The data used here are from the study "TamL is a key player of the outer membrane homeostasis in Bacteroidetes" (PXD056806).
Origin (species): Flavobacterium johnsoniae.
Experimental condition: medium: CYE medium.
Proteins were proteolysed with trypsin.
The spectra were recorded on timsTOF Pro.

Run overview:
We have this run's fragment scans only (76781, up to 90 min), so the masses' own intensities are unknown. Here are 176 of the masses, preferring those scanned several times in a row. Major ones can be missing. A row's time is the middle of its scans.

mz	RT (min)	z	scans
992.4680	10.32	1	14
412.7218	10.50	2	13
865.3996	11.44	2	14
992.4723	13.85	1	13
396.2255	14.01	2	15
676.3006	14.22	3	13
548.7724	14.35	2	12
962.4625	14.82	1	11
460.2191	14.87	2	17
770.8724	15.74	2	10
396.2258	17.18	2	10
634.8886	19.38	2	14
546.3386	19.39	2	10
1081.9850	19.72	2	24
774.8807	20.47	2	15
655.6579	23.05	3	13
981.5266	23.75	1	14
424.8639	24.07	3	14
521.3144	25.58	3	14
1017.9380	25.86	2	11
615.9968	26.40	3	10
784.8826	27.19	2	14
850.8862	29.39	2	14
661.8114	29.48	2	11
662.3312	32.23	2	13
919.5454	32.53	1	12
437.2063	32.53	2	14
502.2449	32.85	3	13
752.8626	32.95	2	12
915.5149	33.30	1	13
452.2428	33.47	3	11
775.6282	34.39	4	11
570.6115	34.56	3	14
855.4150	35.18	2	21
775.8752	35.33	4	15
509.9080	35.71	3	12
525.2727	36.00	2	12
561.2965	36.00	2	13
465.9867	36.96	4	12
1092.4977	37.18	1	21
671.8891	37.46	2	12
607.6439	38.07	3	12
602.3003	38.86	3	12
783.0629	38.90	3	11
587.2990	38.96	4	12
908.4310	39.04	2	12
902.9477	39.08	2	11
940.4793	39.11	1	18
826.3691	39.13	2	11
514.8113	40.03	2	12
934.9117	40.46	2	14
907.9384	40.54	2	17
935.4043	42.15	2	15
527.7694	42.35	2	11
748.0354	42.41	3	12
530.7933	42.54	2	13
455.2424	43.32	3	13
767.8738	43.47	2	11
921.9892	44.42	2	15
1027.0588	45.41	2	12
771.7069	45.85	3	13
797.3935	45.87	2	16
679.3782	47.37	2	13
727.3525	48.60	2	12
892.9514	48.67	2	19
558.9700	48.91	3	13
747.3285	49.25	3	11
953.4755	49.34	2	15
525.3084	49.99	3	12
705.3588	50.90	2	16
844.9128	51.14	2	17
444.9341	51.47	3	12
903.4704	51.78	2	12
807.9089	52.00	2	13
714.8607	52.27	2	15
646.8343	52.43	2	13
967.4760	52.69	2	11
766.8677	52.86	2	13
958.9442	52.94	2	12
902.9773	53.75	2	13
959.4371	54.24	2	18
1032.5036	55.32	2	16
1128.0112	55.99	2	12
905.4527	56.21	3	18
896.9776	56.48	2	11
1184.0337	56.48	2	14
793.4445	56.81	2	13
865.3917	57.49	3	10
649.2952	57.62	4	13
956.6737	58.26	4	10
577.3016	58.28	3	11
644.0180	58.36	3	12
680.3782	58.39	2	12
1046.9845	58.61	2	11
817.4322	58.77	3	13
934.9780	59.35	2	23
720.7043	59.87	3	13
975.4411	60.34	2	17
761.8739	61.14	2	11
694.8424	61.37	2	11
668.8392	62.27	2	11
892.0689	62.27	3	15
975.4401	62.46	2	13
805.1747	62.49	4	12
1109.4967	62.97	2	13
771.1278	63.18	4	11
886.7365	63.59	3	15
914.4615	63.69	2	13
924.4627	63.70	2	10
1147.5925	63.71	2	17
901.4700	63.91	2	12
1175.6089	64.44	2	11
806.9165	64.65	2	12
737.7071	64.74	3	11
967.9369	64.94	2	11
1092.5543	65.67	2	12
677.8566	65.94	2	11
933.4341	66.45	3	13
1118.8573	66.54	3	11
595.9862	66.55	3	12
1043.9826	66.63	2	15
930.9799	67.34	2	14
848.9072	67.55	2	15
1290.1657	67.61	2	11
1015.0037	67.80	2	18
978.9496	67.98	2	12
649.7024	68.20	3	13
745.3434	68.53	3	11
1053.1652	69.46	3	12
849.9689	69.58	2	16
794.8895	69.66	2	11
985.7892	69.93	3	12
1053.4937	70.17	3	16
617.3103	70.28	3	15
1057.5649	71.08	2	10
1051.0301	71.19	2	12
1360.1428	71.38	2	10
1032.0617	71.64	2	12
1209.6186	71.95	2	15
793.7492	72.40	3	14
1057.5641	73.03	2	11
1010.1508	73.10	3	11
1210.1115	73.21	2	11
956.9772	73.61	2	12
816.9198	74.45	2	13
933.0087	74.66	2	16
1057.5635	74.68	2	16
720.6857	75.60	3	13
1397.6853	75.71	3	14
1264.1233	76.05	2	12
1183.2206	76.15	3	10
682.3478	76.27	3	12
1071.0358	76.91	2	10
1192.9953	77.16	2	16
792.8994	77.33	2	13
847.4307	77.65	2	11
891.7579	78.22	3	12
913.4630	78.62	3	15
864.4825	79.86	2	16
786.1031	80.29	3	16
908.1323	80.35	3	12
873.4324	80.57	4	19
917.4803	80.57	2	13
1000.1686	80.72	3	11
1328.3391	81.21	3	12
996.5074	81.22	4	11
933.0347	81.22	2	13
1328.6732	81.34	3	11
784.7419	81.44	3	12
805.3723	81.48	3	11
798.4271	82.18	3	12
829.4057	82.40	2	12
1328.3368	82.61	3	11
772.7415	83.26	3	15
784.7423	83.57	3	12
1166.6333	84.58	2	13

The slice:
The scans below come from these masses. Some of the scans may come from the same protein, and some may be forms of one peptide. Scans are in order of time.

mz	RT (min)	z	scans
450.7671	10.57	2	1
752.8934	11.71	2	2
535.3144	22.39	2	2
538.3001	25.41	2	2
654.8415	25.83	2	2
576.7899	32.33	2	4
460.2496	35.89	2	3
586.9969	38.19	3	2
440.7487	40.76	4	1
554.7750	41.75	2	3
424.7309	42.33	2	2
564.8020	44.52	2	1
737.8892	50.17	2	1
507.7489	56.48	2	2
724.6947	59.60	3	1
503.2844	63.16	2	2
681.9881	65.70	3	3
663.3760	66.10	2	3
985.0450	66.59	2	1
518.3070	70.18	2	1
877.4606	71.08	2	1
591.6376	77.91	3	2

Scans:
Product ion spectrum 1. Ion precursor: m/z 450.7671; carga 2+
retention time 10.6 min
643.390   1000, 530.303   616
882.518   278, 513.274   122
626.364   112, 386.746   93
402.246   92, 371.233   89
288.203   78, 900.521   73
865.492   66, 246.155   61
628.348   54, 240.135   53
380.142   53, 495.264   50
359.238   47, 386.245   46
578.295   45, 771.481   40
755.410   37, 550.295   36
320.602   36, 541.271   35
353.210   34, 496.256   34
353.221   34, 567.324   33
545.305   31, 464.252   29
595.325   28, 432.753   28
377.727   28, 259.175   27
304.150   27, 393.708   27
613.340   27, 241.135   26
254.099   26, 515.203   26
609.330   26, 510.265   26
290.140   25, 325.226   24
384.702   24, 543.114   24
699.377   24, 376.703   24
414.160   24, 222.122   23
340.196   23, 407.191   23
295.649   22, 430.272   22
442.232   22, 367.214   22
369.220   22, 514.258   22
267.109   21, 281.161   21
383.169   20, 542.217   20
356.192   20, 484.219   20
Explained peaks: {"y2+ +LR": 288.203, "y3+ +N": 402.246, "y4+ +Q": 530.303, "y5+ +L": 643.390, "y6+ +K": 771.481, "y6++": 386.245, "b3+ +EKL": 371.233, "y4-NH3+": 513.274, "y5-NH3+": 626.364, "y6-NH3++": 377.727, "b2-H2O+": 240.135, "b3-H2O+": 353.221, "b5-H2O+": 595.325, "precursor+": 900.521, "int(LQN)": 356.192}
Proposed sequence: EKLQNLR (prob. 0.98)
From: Lysine--tRNA ligase (lysS, A0A1M6S5N8)

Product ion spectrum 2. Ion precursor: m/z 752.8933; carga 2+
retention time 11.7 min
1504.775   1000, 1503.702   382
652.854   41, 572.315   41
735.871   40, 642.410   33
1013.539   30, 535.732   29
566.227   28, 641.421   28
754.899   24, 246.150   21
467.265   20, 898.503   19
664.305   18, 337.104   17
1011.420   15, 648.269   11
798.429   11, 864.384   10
Explained peaks: {"y6+": 641.421, "y8+ +EQ": 898.503, "y9+ +D": 1013.539, "y11++ +YK": 652.854, "b7+": 864.384, "precursor+": 1504.775}
Proposed sequence: AEYKDEQPLKGAR (prob. 0.90)
From: Adenosylhomocysteinase (ahcY, A5FJK3)

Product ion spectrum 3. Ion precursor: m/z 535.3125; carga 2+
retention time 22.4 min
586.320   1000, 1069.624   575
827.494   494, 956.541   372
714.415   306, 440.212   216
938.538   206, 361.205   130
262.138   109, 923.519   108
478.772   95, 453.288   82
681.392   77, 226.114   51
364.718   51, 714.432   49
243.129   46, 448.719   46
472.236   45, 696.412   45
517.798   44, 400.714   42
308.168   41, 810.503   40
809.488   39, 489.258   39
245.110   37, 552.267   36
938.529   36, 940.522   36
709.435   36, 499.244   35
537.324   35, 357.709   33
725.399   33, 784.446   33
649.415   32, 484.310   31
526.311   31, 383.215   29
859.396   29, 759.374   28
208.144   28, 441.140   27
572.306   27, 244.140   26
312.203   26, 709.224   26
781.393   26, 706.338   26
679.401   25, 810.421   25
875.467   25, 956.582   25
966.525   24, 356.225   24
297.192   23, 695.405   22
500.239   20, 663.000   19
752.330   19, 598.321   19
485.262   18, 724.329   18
Explained peaks: {"y2+ +DK": 262.138, "y3+ +V": 361.205, "y4+ +Q": 489.258, "y5+ +P": 586.320, "y6+ +K": 714.415, "y6++": 357.709, "y7+ +I": 827.494, "y8+ +E": 956.541, "y8++": 478.772, "b3+ +IEI": 356.225, "b4+ +K": 484.310, "b6+ +PQ": 709.435, "b8+ +VD": 923.519, "y2-NH3+": 245.110, "y4-NH3+": 472.236, "y6-H2O+": 696.412, "y7-H2O+": 809.488, "y8-H2O+": 938.529, "precursor-H2O++": 526.311, "precursor+": 1069.624, "int(PQVD)": 440.212}
Proposed sequence: IEIKPQVDK (prob. 0.90)
From: Adenosylhomocysteinase (ahcY, A5FJK3)

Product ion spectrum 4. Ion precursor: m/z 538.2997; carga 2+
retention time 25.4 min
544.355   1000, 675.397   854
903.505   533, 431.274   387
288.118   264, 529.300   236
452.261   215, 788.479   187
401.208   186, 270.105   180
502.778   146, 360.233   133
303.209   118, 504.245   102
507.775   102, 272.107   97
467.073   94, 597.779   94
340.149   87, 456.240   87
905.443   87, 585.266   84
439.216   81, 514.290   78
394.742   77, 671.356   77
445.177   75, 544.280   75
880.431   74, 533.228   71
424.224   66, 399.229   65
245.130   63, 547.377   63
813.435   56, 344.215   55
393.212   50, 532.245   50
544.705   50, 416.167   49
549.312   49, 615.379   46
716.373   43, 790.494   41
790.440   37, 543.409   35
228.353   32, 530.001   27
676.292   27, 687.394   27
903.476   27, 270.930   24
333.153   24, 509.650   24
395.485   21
Explained peaks: {"y2+ +KR": 303.209, "y3+ +G": 360.233, "y4+ +A": 431.274, "y5+ +L": 544.355, "y6+ +M": 675.397, "y7+ +L": 788.479, "y7++": 394.742, "y8+ +D": 903.505, "y8++": 452.261, "y9++ +T": 502.778, "b3+ +ATD": 288.118, "b4+ +L": 401.208, "b5+ +M": 532.245, "b7+ +LA": 716.373, "b3-H2O+": 270.105, "a5+": 504.245, "precursor-H2O++": 529.300, "int(LM)": 245.130}
Proposed sequence: ATDLMLAGKR (prob. 0.99)
From: Adenosylhomocysteinase (ahcY, A5FJK3)

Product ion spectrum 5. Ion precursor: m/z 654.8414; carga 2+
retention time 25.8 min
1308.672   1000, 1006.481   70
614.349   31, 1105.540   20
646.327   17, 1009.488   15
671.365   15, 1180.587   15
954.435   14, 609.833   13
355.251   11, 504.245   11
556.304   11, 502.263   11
Explained peaks: {"y9+": 954.435, "b3+ +RVV": 355.251, "b5+ +VC[+57.0215]": 614.349, "b6+ +G": 671.365, "b9+ +YGD": 1006.481, "b10+ +V": 1105.540, "precursor-NH3++": 646.327, "precursor+": 1308.672}
Proposed sequence: RVVVC[+57.0215]GYGDVGK (prob. 0.90)
From: Adenosylhomocysteinase (ahcY, A5FJK3)

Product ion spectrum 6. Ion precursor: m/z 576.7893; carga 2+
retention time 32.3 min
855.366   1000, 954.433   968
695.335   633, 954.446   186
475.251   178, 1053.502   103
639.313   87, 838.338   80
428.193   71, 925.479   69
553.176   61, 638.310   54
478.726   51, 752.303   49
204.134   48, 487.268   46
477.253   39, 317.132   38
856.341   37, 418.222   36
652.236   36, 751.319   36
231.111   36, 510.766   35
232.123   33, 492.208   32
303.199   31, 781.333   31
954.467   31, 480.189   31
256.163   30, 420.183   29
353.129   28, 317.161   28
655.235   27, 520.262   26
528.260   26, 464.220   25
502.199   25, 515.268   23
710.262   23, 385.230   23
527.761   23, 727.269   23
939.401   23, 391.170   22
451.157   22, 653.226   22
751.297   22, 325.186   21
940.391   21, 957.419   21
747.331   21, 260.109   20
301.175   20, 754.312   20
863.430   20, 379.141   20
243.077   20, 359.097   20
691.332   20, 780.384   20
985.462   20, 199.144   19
Relative to scan 5, this peptide measures about 156.10 Da lighter. Recurring here: that scan's y9+. Shifted by that mass: that scan's b3+ to 199.144 (b2+ here), b6+ to 515.268 (b5+ here).
Explained peaks: {"y2+ +GK": 204.134, "y3+ +V": 303.199, "y4+ +D": 418.222, "y5+ +G": 475.251, "y6+ +Y": 638.310, "y7+ +G": 695.335, "y8+ +C[+57.0215]": 855.366, "y8++": 428.193, "y9+ +V": 954.433, "y10+ +V": 1053.502, "b2+ +VV": 199.144, "b5+ +VC[+57.0215]G": 515.268, "y8-NH3+": 838.338, "a5+": 487.268, "int(VC[+57.0215]GY)": 480.189}
Proposed sequence: VVVC[+57.0215]GYGDVGK (prob. 0.99)
From: Adenosylhomocysteinase (ahcY, A5FJK3)

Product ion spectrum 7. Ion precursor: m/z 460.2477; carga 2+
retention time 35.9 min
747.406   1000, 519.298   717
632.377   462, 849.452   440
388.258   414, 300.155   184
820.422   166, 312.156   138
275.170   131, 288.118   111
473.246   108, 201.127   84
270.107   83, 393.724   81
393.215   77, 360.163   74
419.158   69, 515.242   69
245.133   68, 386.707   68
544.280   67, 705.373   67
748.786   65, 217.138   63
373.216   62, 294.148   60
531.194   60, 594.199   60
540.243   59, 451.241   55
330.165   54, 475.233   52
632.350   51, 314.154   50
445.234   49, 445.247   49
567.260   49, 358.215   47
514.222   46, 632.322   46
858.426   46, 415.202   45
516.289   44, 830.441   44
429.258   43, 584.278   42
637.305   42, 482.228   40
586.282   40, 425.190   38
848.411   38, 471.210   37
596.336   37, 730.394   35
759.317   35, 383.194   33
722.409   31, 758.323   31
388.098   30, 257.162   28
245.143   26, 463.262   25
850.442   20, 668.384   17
Against scan 4, this peptide measures about 156.10 Da lighter. The peaks in common include scan 4's b3+. Moved by the same mass: that scan's y4+ to 275.170 (y3+ here), y5+ to 388.258 (y4+ here), y6+ to 519.298 (y5+ here), y7+ to 632.377 (y6+ here), y8+ to 747.406 (y7+ here).
Explained peaks: {"y3+ +AGK": 275.170, "y4+ +L": 388.258, "y5+ +M": 519.298, "y6+ +L": 632.377, "y7+ +D": 747.406, "b3+ +ATD": 288.118, "y3-H2O+": 257.162, "y8-H2O+": 830.441, "b3-H2O+": 270.107, "b4-H2O+": 383.194, "precursor-H2O++": 451.241, "int(LM-CO)": 217.138, "int(LM)": 245.133, "int(TDL-H2O)": 312.156, "int(TDL)": 330.165, "int(LML)": 358.215}
Proposed sequence: ATDLMLAGK (prob. 0.99)
From: Adenosylhomocysteinase (ahcY, A5FJK3)

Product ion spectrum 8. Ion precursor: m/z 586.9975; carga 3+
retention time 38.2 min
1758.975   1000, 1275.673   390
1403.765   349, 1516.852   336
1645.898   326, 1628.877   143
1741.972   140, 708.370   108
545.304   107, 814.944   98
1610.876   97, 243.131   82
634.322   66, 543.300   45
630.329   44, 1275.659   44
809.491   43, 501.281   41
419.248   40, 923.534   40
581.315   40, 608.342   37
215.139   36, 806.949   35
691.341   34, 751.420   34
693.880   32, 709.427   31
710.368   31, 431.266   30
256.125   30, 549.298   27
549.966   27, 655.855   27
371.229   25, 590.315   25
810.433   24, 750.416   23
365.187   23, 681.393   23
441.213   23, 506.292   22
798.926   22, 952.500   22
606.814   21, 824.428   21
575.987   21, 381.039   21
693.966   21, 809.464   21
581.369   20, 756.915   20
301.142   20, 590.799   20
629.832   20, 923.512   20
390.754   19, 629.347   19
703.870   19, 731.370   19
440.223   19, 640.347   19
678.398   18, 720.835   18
Against scan 3, this peptide measures about 689.36 Da heavier. Recurring here: scan 3's b6+ and b8+. Moved by the same mass: scan 3's y5+ to 1275.673 (y11+ here), y6+ to 1403.765 (y12+ here), y7+ to 1516.852 (y13+ here), y8+ to 1645.898 (y14+ here).
Explained peaks: {"y4+": 431.266, "y5+ +N": 545.304, "y6+ +Y": 708.370, "y11+": 1275.673, "y12+ +K": 1403.765, "y13+ +I": 1516.852, "y13+++": 506.292, "y14+ +E": 1645.898, "b2+ +IE": 243.131, "b5+ +IKP": 581.369, "b6+ +Q": 709.427, "b8+ +VD": 923.512, "b14++": 806.949, "y6-NH3+": 691.341, "y11-NH3++": 629.832, "y12-NH3++": 693.880, "y13-NH3++": 750.416, "y14-NH3+": 1628.877, "y14-NH3++": 814.944, "b11-H2O++": 655.855, "a2+": 215.139, "precursor-NH3+++": 581.315, "precursor+": 1758.975, "int(EIK)": 371.229, "int(PQVDKY)": 731.370}
Proposed sequence: IEIKPQVDKYNINGK (prob. 0.99)
From: Adenosylhomocysteinase (ahcY, A5FJK3)

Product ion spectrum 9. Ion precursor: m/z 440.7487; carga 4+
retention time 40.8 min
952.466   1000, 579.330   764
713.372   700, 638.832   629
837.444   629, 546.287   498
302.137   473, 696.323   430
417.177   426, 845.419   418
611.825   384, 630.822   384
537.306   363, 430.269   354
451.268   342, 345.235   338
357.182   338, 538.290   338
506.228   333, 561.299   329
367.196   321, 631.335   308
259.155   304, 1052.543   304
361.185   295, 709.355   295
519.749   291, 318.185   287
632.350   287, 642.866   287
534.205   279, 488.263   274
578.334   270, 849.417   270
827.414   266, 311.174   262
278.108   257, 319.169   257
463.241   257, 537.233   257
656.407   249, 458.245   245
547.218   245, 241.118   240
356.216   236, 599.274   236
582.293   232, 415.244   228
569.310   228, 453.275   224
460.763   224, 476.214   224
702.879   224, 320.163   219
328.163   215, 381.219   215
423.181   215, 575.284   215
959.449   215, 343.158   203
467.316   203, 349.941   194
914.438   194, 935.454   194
Explained peaks: {"y5+": 546.287, "y6+ +Y": 709.355, "y7+ +K": 837.444, "y8+ +D": 952.466, "y11++ +PQV": 638.832, "y12++ +K": 702.879, "b3+ +IEI": 356.216, "y3-NH3+": 302.137, "y8-NH3+": 935.454, "int(QVD)": 343.158}
Proposed sequence: IEIKPQVDKYNIN[+0.9840]GK (prob. 0.40) / IEIKPQVDKYN[+0.9840]INGK (prob. 0.05) / other (prob. 0.55)
The doubt is over which residue is modified.
From: Adenosylhomocysteinase (ahcY, A5FJK3), if the peptide is right

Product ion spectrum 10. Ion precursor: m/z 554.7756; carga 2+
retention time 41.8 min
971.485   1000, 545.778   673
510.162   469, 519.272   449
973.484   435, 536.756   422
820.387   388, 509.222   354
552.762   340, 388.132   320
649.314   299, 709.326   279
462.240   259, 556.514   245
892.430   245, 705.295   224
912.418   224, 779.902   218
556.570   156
Explained peaks: {"y5+": 519.272, "y9+": 971.485, "b6+": 705.295, "y6-NH3+": 649.314, "precursor-H2O++": 545.778}
Proposed sequence: HFTGFDISGK (prob. 0.90)
From: Lysine--tRNA ligase (lysS, A0A1M6S5N8)

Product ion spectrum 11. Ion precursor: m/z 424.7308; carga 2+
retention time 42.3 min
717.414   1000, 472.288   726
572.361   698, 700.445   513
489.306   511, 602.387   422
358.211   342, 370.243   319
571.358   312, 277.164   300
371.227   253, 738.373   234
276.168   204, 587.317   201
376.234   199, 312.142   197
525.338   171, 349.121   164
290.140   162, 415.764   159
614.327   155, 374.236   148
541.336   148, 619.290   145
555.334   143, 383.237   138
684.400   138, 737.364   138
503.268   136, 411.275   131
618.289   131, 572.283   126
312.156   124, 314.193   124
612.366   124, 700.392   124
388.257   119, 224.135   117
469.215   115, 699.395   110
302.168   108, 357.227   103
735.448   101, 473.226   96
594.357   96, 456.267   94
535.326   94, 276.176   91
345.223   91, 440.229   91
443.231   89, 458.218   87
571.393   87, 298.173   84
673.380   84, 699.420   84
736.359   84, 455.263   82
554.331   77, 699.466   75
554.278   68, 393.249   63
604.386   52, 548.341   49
Explained peaks: {"y3+ +QLK": 388.257, "y4+ +T": 489.306, "y5+ +L": 602.387, "y6+ +D": 717.414, "y3-H2O+": 370.243, "y3-NH3+": 371.227, "y6-H2O+": 699.395, "y6-NH3+": 700.392}
Proposed sequence: MDLTQLK (prob. 0.98)
From: Lysine--tRNA ligase (lysS, A0A1M6S5N8)

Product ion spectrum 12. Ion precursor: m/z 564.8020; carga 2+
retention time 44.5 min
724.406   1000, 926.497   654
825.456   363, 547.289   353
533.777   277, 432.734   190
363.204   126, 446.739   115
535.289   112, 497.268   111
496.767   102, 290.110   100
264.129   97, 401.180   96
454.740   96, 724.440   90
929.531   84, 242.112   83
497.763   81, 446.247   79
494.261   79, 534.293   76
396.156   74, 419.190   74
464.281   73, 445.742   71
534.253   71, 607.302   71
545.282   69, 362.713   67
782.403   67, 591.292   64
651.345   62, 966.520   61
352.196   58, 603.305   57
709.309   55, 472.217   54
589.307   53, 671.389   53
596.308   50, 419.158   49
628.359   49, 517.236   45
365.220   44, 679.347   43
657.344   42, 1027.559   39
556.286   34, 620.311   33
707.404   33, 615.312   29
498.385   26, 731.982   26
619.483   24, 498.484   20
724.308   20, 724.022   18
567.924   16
Explained peaks: {"y3+ +AFK": 365.220, "y4+ +V": 464.281, "y6+ +PY": 724.406, "y7+ +T": 825.456, "y8+ +T": 926.497, "y9+ +T": 1027.559, "y8-H2O++": 454.740, "precursor-NH3++": 556.286}
Proposed sequence: TTTTPYVAFK (prob. 0.99)
From: Adenosylhomocysteinase (ahcY, A5FJK3)

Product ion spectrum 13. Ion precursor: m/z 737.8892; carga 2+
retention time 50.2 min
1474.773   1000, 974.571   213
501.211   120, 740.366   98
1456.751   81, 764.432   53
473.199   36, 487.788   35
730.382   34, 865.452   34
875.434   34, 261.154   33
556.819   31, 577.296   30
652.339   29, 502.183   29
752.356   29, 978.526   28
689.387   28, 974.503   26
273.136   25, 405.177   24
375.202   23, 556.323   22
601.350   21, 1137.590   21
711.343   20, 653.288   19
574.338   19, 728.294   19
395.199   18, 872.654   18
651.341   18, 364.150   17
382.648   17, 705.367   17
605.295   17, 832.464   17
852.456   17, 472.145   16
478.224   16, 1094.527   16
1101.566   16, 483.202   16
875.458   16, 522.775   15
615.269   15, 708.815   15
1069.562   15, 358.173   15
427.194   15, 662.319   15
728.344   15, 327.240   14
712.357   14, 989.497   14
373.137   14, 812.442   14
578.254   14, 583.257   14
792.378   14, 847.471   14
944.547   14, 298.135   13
Explained peaks: {"y2+ +NK": 261.154, "y3+ +N": 375.202, "y5+ +YL": 651.341, "y6+ +L": 764.432, "y8+ +PI": 974.571, "y8++": 487.788, "y9++ +H": 556.323, "b3+ +EAY": 364.150, "b4+ +H": 501.211, "b6+ +PI": 711.343, "y3-NH3+": 358.173, "b4-H2O+": 483.202, "precursor+": 1474.773}
Proposed sequence: EAYHPILYLNNK (prob. 0.99)
From: DNA mismatch repair protein MutS domain protein (Fjoh_2913, A5FFT2)

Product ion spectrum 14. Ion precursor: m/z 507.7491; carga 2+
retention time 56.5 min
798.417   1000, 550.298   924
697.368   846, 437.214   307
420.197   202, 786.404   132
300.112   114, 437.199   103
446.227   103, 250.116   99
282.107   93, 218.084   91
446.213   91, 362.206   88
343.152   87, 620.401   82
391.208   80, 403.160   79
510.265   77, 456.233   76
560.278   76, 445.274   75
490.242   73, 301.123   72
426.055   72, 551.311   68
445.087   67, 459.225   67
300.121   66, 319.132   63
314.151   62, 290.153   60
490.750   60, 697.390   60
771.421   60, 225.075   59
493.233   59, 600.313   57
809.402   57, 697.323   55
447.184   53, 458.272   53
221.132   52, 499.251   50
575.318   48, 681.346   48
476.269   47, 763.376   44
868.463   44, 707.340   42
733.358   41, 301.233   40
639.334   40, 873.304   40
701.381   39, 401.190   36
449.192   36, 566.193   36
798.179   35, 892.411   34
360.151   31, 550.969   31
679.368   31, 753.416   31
Explained peaks: {"y3+ +FDR": 437.214, "y4+ +L": 550.298, "y5+ +F": 697.368, "y6+ +T": 798.417, "y5-H2O+": 679.368, "b3-H2O+": 300.121, "b4-H2O+": 447.184, "b5-H2O+": 560.278, "b6-H2O+": 707.340, "int(TFL)": 362.206}
Proposed sequence: SETFLFDR (prob. 0.99)
From: DNA mismatch repair protein MutS domain protein (Fjoh_2913, A5FFT2)

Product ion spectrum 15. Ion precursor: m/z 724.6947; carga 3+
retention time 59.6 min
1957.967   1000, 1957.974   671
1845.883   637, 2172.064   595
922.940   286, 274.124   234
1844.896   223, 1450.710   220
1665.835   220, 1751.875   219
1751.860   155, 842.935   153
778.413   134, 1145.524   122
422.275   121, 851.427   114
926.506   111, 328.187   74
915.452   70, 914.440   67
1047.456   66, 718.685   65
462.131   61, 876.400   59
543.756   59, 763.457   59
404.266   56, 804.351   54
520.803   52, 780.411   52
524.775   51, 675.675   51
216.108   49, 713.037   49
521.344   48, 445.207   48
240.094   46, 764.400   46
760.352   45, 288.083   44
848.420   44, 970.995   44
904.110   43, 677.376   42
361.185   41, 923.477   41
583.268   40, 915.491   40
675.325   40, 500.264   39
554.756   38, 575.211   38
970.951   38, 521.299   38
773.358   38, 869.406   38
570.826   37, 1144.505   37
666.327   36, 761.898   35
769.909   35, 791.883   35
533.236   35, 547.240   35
Explained peaks: {"y3+ +FKK": 422.275, "y4+ +V": 521.344, "y6+ +NQ": 763.457, "y7+ +Y": 926.506, "y9++ +TL": 570.826, "y13++": 778.413, "y14++ +E": 842.935, "y15+ +C[+57.0215]": 1844.896, "y15++": 922.940, "y16+ +L": 1957.967, "b3+ +DVL": 328.187, "y3-H2O+": 404.266, "y13-NH3++": 769.909, "y15-NH3++": 914.440, "precursor-H2O+++": 718.685, "precursor+": 2172.064, "int(GDD)": 288.083, "int(C[+57.0215]EGD)": 462.131}
Proposed sequence: DVLC[+57.0215]EGDDKTLYNQVFKK (prob. 0.99)
From: Lysine--tRNA ligase (lysS, A0A1M6S5N8)

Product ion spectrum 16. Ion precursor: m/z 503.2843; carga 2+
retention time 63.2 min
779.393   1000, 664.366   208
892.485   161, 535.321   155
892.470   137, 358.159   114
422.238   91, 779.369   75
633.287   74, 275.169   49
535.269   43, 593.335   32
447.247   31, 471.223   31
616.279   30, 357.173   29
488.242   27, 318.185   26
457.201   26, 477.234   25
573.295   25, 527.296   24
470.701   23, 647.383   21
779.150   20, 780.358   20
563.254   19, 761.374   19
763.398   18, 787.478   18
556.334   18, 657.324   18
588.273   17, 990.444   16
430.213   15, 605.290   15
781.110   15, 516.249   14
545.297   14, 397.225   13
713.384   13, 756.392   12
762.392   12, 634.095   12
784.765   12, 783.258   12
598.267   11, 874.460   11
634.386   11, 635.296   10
Explained peaks: {"y3+ +GAK": 275.169, "y4+ +F": 422.238, "y5+ +I": 535.321, "y6+ +E": 664.366, "y7+ +D": 779.393, "y8+ +I": 892.470, "y7-H2O+": 761.374, "y8-H2O+": 874.460, "b6-H2O+": 713.384, "int(IDE)": 358.159}
Proposed sequence: LIDEIFGAK (prob. 0.99)
From: Lysine--tRNA ligase (lysS, A0A1M6S5N8)

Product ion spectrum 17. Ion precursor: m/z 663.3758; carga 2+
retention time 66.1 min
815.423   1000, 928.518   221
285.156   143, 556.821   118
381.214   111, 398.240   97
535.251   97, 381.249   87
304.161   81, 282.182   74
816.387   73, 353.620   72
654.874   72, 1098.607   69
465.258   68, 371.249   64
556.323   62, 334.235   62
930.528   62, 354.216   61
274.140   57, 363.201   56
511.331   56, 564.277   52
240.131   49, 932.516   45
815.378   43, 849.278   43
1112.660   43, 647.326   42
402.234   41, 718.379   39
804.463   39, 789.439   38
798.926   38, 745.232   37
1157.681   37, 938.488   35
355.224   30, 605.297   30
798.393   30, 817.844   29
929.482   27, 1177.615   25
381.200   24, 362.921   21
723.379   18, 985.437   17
Explained peaks: {"y2+ +ER": 304.161, "y5+ +ITE": 647.326, "y6+ +A": 718.379, "y7+ +P": 815.423, "y8+ +L": 928.518, "y10+ +GI": 1098.607, "b3+ +ING": 285.156, "b4+ +I": 398.240, "b5+ +L": 511.331, "y7-NH3+": 798.393, "b4-NH3+": 381.214, "precursor-NH3++": 654.874, "int(LPA)": 282.182, "int(GILP)": 381.249}
Proposed sequence: INGILPAITEER (prob. 0.99)
From: DNA mismatch repair protein MutS domain protein (Fjoh_2913, A5FFT2)

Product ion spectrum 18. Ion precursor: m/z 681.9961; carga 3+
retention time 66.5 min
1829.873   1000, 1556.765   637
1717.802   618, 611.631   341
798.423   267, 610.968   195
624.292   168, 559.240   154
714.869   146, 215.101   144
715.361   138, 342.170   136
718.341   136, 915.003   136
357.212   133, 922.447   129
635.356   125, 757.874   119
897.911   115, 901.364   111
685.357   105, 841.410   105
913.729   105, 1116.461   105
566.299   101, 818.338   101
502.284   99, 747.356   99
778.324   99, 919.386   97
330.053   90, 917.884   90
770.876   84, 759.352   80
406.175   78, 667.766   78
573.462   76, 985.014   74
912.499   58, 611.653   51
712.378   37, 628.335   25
Compared with scan 15, the neutral mass is about 128.10 Da lighter. Shifted by that mass: that scan's y6+ to 635.356 (y5+ here), y7+ to 798.423 (y6+ here), y16+ to 1829.873 (y15+ here).
Explained peaks: {"y5+": 635.356, "y6+ +Y": 798.423, "y10++": 628.335, "y13+ +EGD": 1556.765, "y15+ +LC[+57.0215]": 1829.873, "b2+ +DV": 215.101, "b10-NH3+": 1116.461, "int(YNQ)": 406.175}
Proposed sequence: DVLC[+57.0215]EGDDKTLYNQVFK (prob. 0.90)
From: Lysine--tRNA ligase (lysS, A0A1M6S5N8)

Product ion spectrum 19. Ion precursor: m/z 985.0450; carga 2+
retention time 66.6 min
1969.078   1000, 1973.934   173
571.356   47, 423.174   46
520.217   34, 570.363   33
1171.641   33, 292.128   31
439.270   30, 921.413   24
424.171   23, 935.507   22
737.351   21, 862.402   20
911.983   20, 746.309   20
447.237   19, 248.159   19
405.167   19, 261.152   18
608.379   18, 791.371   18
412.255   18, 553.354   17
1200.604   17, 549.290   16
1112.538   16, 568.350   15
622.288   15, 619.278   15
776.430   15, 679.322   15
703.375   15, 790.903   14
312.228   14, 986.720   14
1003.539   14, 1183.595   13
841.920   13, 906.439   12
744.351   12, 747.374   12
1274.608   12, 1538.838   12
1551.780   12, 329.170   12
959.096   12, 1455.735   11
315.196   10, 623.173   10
Explained peaks: {"y2+ +TK": 248.159, "y5+ +DSV": 549.290, "y7+ +IN": 776.430, "y9+ +IN": 1003.539, "y11+ +PA": 1171.641, "y18++": 935.507, "b6+": 570.363, "b18++": 911.983, "b5-H2O+": 439.270, "precursor+": 1969.078}
Proposed sequence: VKAGTLPMPAININDSVTK (prob. 0.90)
From: Adenosylhomocysteinase (ahcY, A5FJK3)

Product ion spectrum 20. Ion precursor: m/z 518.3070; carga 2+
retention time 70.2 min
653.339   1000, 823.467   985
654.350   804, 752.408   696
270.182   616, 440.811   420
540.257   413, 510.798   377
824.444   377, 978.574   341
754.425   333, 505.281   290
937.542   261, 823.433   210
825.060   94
Explained peaks: {"y4+": 540.257, "y5+ +L": 653.339, "y6+ +V": 752.408}
Proposed sequence: VLAVLAMYR (prob. 0.90)
From: DNA mismatch repair protein MutS domain protein (Fjoh_2913, A5FFT2)

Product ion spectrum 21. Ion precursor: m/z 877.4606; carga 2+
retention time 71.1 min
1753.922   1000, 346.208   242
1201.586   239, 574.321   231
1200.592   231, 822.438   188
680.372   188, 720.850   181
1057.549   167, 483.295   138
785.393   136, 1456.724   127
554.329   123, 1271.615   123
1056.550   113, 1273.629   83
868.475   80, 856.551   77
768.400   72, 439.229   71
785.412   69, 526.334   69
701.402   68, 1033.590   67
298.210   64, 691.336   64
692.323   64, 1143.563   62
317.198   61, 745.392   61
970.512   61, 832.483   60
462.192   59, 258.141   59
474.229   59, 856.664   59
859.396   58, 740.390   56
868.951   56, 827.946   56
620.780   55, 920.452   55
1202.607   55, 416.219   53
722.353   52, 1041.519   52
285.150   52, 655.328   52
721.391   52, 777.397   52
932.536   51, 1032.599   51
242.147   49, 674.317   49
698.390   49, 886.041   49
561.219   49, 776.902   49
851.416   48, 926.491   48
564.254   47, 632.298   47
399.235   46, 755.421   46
Explained peaks: {"y3+ +AQK": 346.208, "y5+ +EV": 574.321, "y6+ +F": 721.391, "y7+ +T": 822.438, "y9+ +SF": 1056.550, "y10+ +S": 1143.563, "y11+ +G": 1200.592, "y12+ +A": 1271.615, "y14+ +GQ": 1456.724, "y15++ +L": 785.393, "b3+ +LAL": 298.210, "b5+ +GQ": 483.295, "b6+ +A": 554.329, "b8+ +GS": 698.390, "b9+ +S": 785.412, "y2-NH3+": 258.141, "y13-H2O++": 691.336, "b8-H2O+": 680.372, "b9-NH3+": 768.400, "a6+": 526.334, "precursor-NH3++": 868.951, "precursor+": 1753.922, "y11+ iso1": 1201.586}
Proposed sequence: LALGQAGSSFTFEVAQK (prob. 0.99)
From: DNA mismatch repair protein MutS domain protein (Fjoh_2913, A5FFT2)

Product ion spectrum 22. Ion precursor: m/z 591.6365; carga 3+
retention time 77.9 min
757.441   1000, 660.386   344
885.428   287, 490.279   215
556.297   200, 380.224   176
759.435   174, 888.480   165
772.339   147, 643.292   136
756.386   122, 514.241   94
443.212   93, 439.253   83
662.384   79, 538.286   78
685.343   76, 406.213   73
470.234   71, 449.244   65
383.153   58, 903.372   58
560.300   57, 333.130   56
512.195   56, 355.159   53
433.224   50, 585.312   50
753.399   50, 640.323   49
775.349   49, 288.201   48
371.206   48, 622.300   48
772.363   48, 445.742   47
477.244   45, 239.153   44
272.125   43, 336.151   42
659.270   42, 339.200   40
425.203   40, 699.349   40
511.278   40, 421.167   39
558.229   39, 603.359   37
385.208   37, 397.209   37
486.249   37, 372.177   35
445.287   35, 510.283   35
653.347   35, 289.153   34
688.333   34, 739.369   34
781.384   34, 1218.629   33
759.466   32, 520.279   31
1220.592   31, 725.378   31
Explained peaks: {"y2+ +LR": 288.201, "y4+ +MA": 490.279, "y5+ +L": 603.359, "y6+ +G": 660.386, "y7+ +P": 757.441, "y8+ +M": 888.480, "b3+ +EIE": 372.177, "b5+ +LA": 556.297, "b6+ +E": 685.343, "b7+ +A": 756.386, "b8+ +E": 885.428, "b5-H2O+": 538.286, "int(AEA)": 272.125, "int(LAEA)": 385.208, "int(ELAE)": 443.212}
Proposed sequence: EIELAEAEMPGLMALR (prob. 0.95)
From: Adenosylhomocysteinase (ahcY, A5FJK3)

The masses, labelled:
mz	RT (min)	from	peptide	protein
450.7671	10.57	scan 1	EKLQNLR	lysS
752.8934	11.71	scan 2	AEYKDEQPLKGAR	ahcY
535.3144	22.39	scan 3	IEIKPQVDK	ahcY
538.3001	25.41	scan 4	ATDLMLAGKR	ahcY
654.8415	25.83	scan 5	RVVVC[+57.0215]GYGDVGK	ahcY
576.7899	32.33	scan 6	VVVC[+57.0215]GYGDVGK	ahcY
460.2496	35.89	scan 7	ATDLMLAGK	ahcY
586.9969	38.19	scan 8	IEIKPQVDKYNINGK	ahcY
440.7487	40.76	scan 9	IEIKPQVDKYNIN[+0.9840]GK (only a guess)	ahcY, if the peptide is right
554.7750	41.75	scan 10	HFTGFDISGK	lysS
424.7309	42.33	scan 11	MDLTQLK	lysS
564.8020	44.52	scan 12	TTTTPYVAFK	ahcY
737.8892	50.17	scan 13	EAYHPILYLNNK	DNA mismatch repair protein MutS domain protein (A5FFT2)
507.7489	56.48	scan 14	SETFLFDR	DNA mismatch repair protein MutS domain protein (A5FFT2)
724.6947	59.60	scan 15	DVLC[+57.0215]EGDDKTLYNQVFKK	lysS
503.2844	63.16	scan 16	LIDEIFGAK	lysS
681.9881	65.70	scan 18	DVLC[+57.0215]EGDDKTLYNQVFK	lysS
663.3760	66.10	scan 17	INGILPAITEER	DNA mismatch repair protein MutS domain protein (A5FFT2)
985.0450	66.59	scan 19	VKAGTLPMPAININDSVTK	ahcY
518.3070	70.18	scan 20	VLAVLAMYR	DNA mismatch repair protein MutS domain protein (A5FFT2)
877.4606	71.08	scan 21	LALGQAGSSFTFEVAQK	DNA mismatch repair protein MutS domain protein (A5FFT2)
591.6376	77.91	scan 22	EIELAEAEMPGLMALR	ahcY

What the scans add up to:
- Scans 1, 10, 11, 15, 16 and 18: 6 peptides of Lysine--tRNA ligase (lysS, A0A1M6S5N8). These scans cover residues 12-18, 83-100, 329-338, 363-371 and 523-529 of its 567 residues.
- Scans 2, 3, 4, 5, 6, 7, 8, 12, 19 and 22: 10 peptides of Adenosylhomocysteinase (ahcY, A5FJK3). These scans cover residues 3-12, 25-53, 174-192, 212-232 and 326-340 of its 438 residues. Scan 9 may belong here too.
- Scans 13, 14, 17, 20 and 21: 5 peptides of DNA mismatch repair protein MutS domain protein (Fjoh_2913, A5FFT2). These scans cover residues 199-207, 290-301, 307-318, 374-381 and 488-504 of its 721 residues.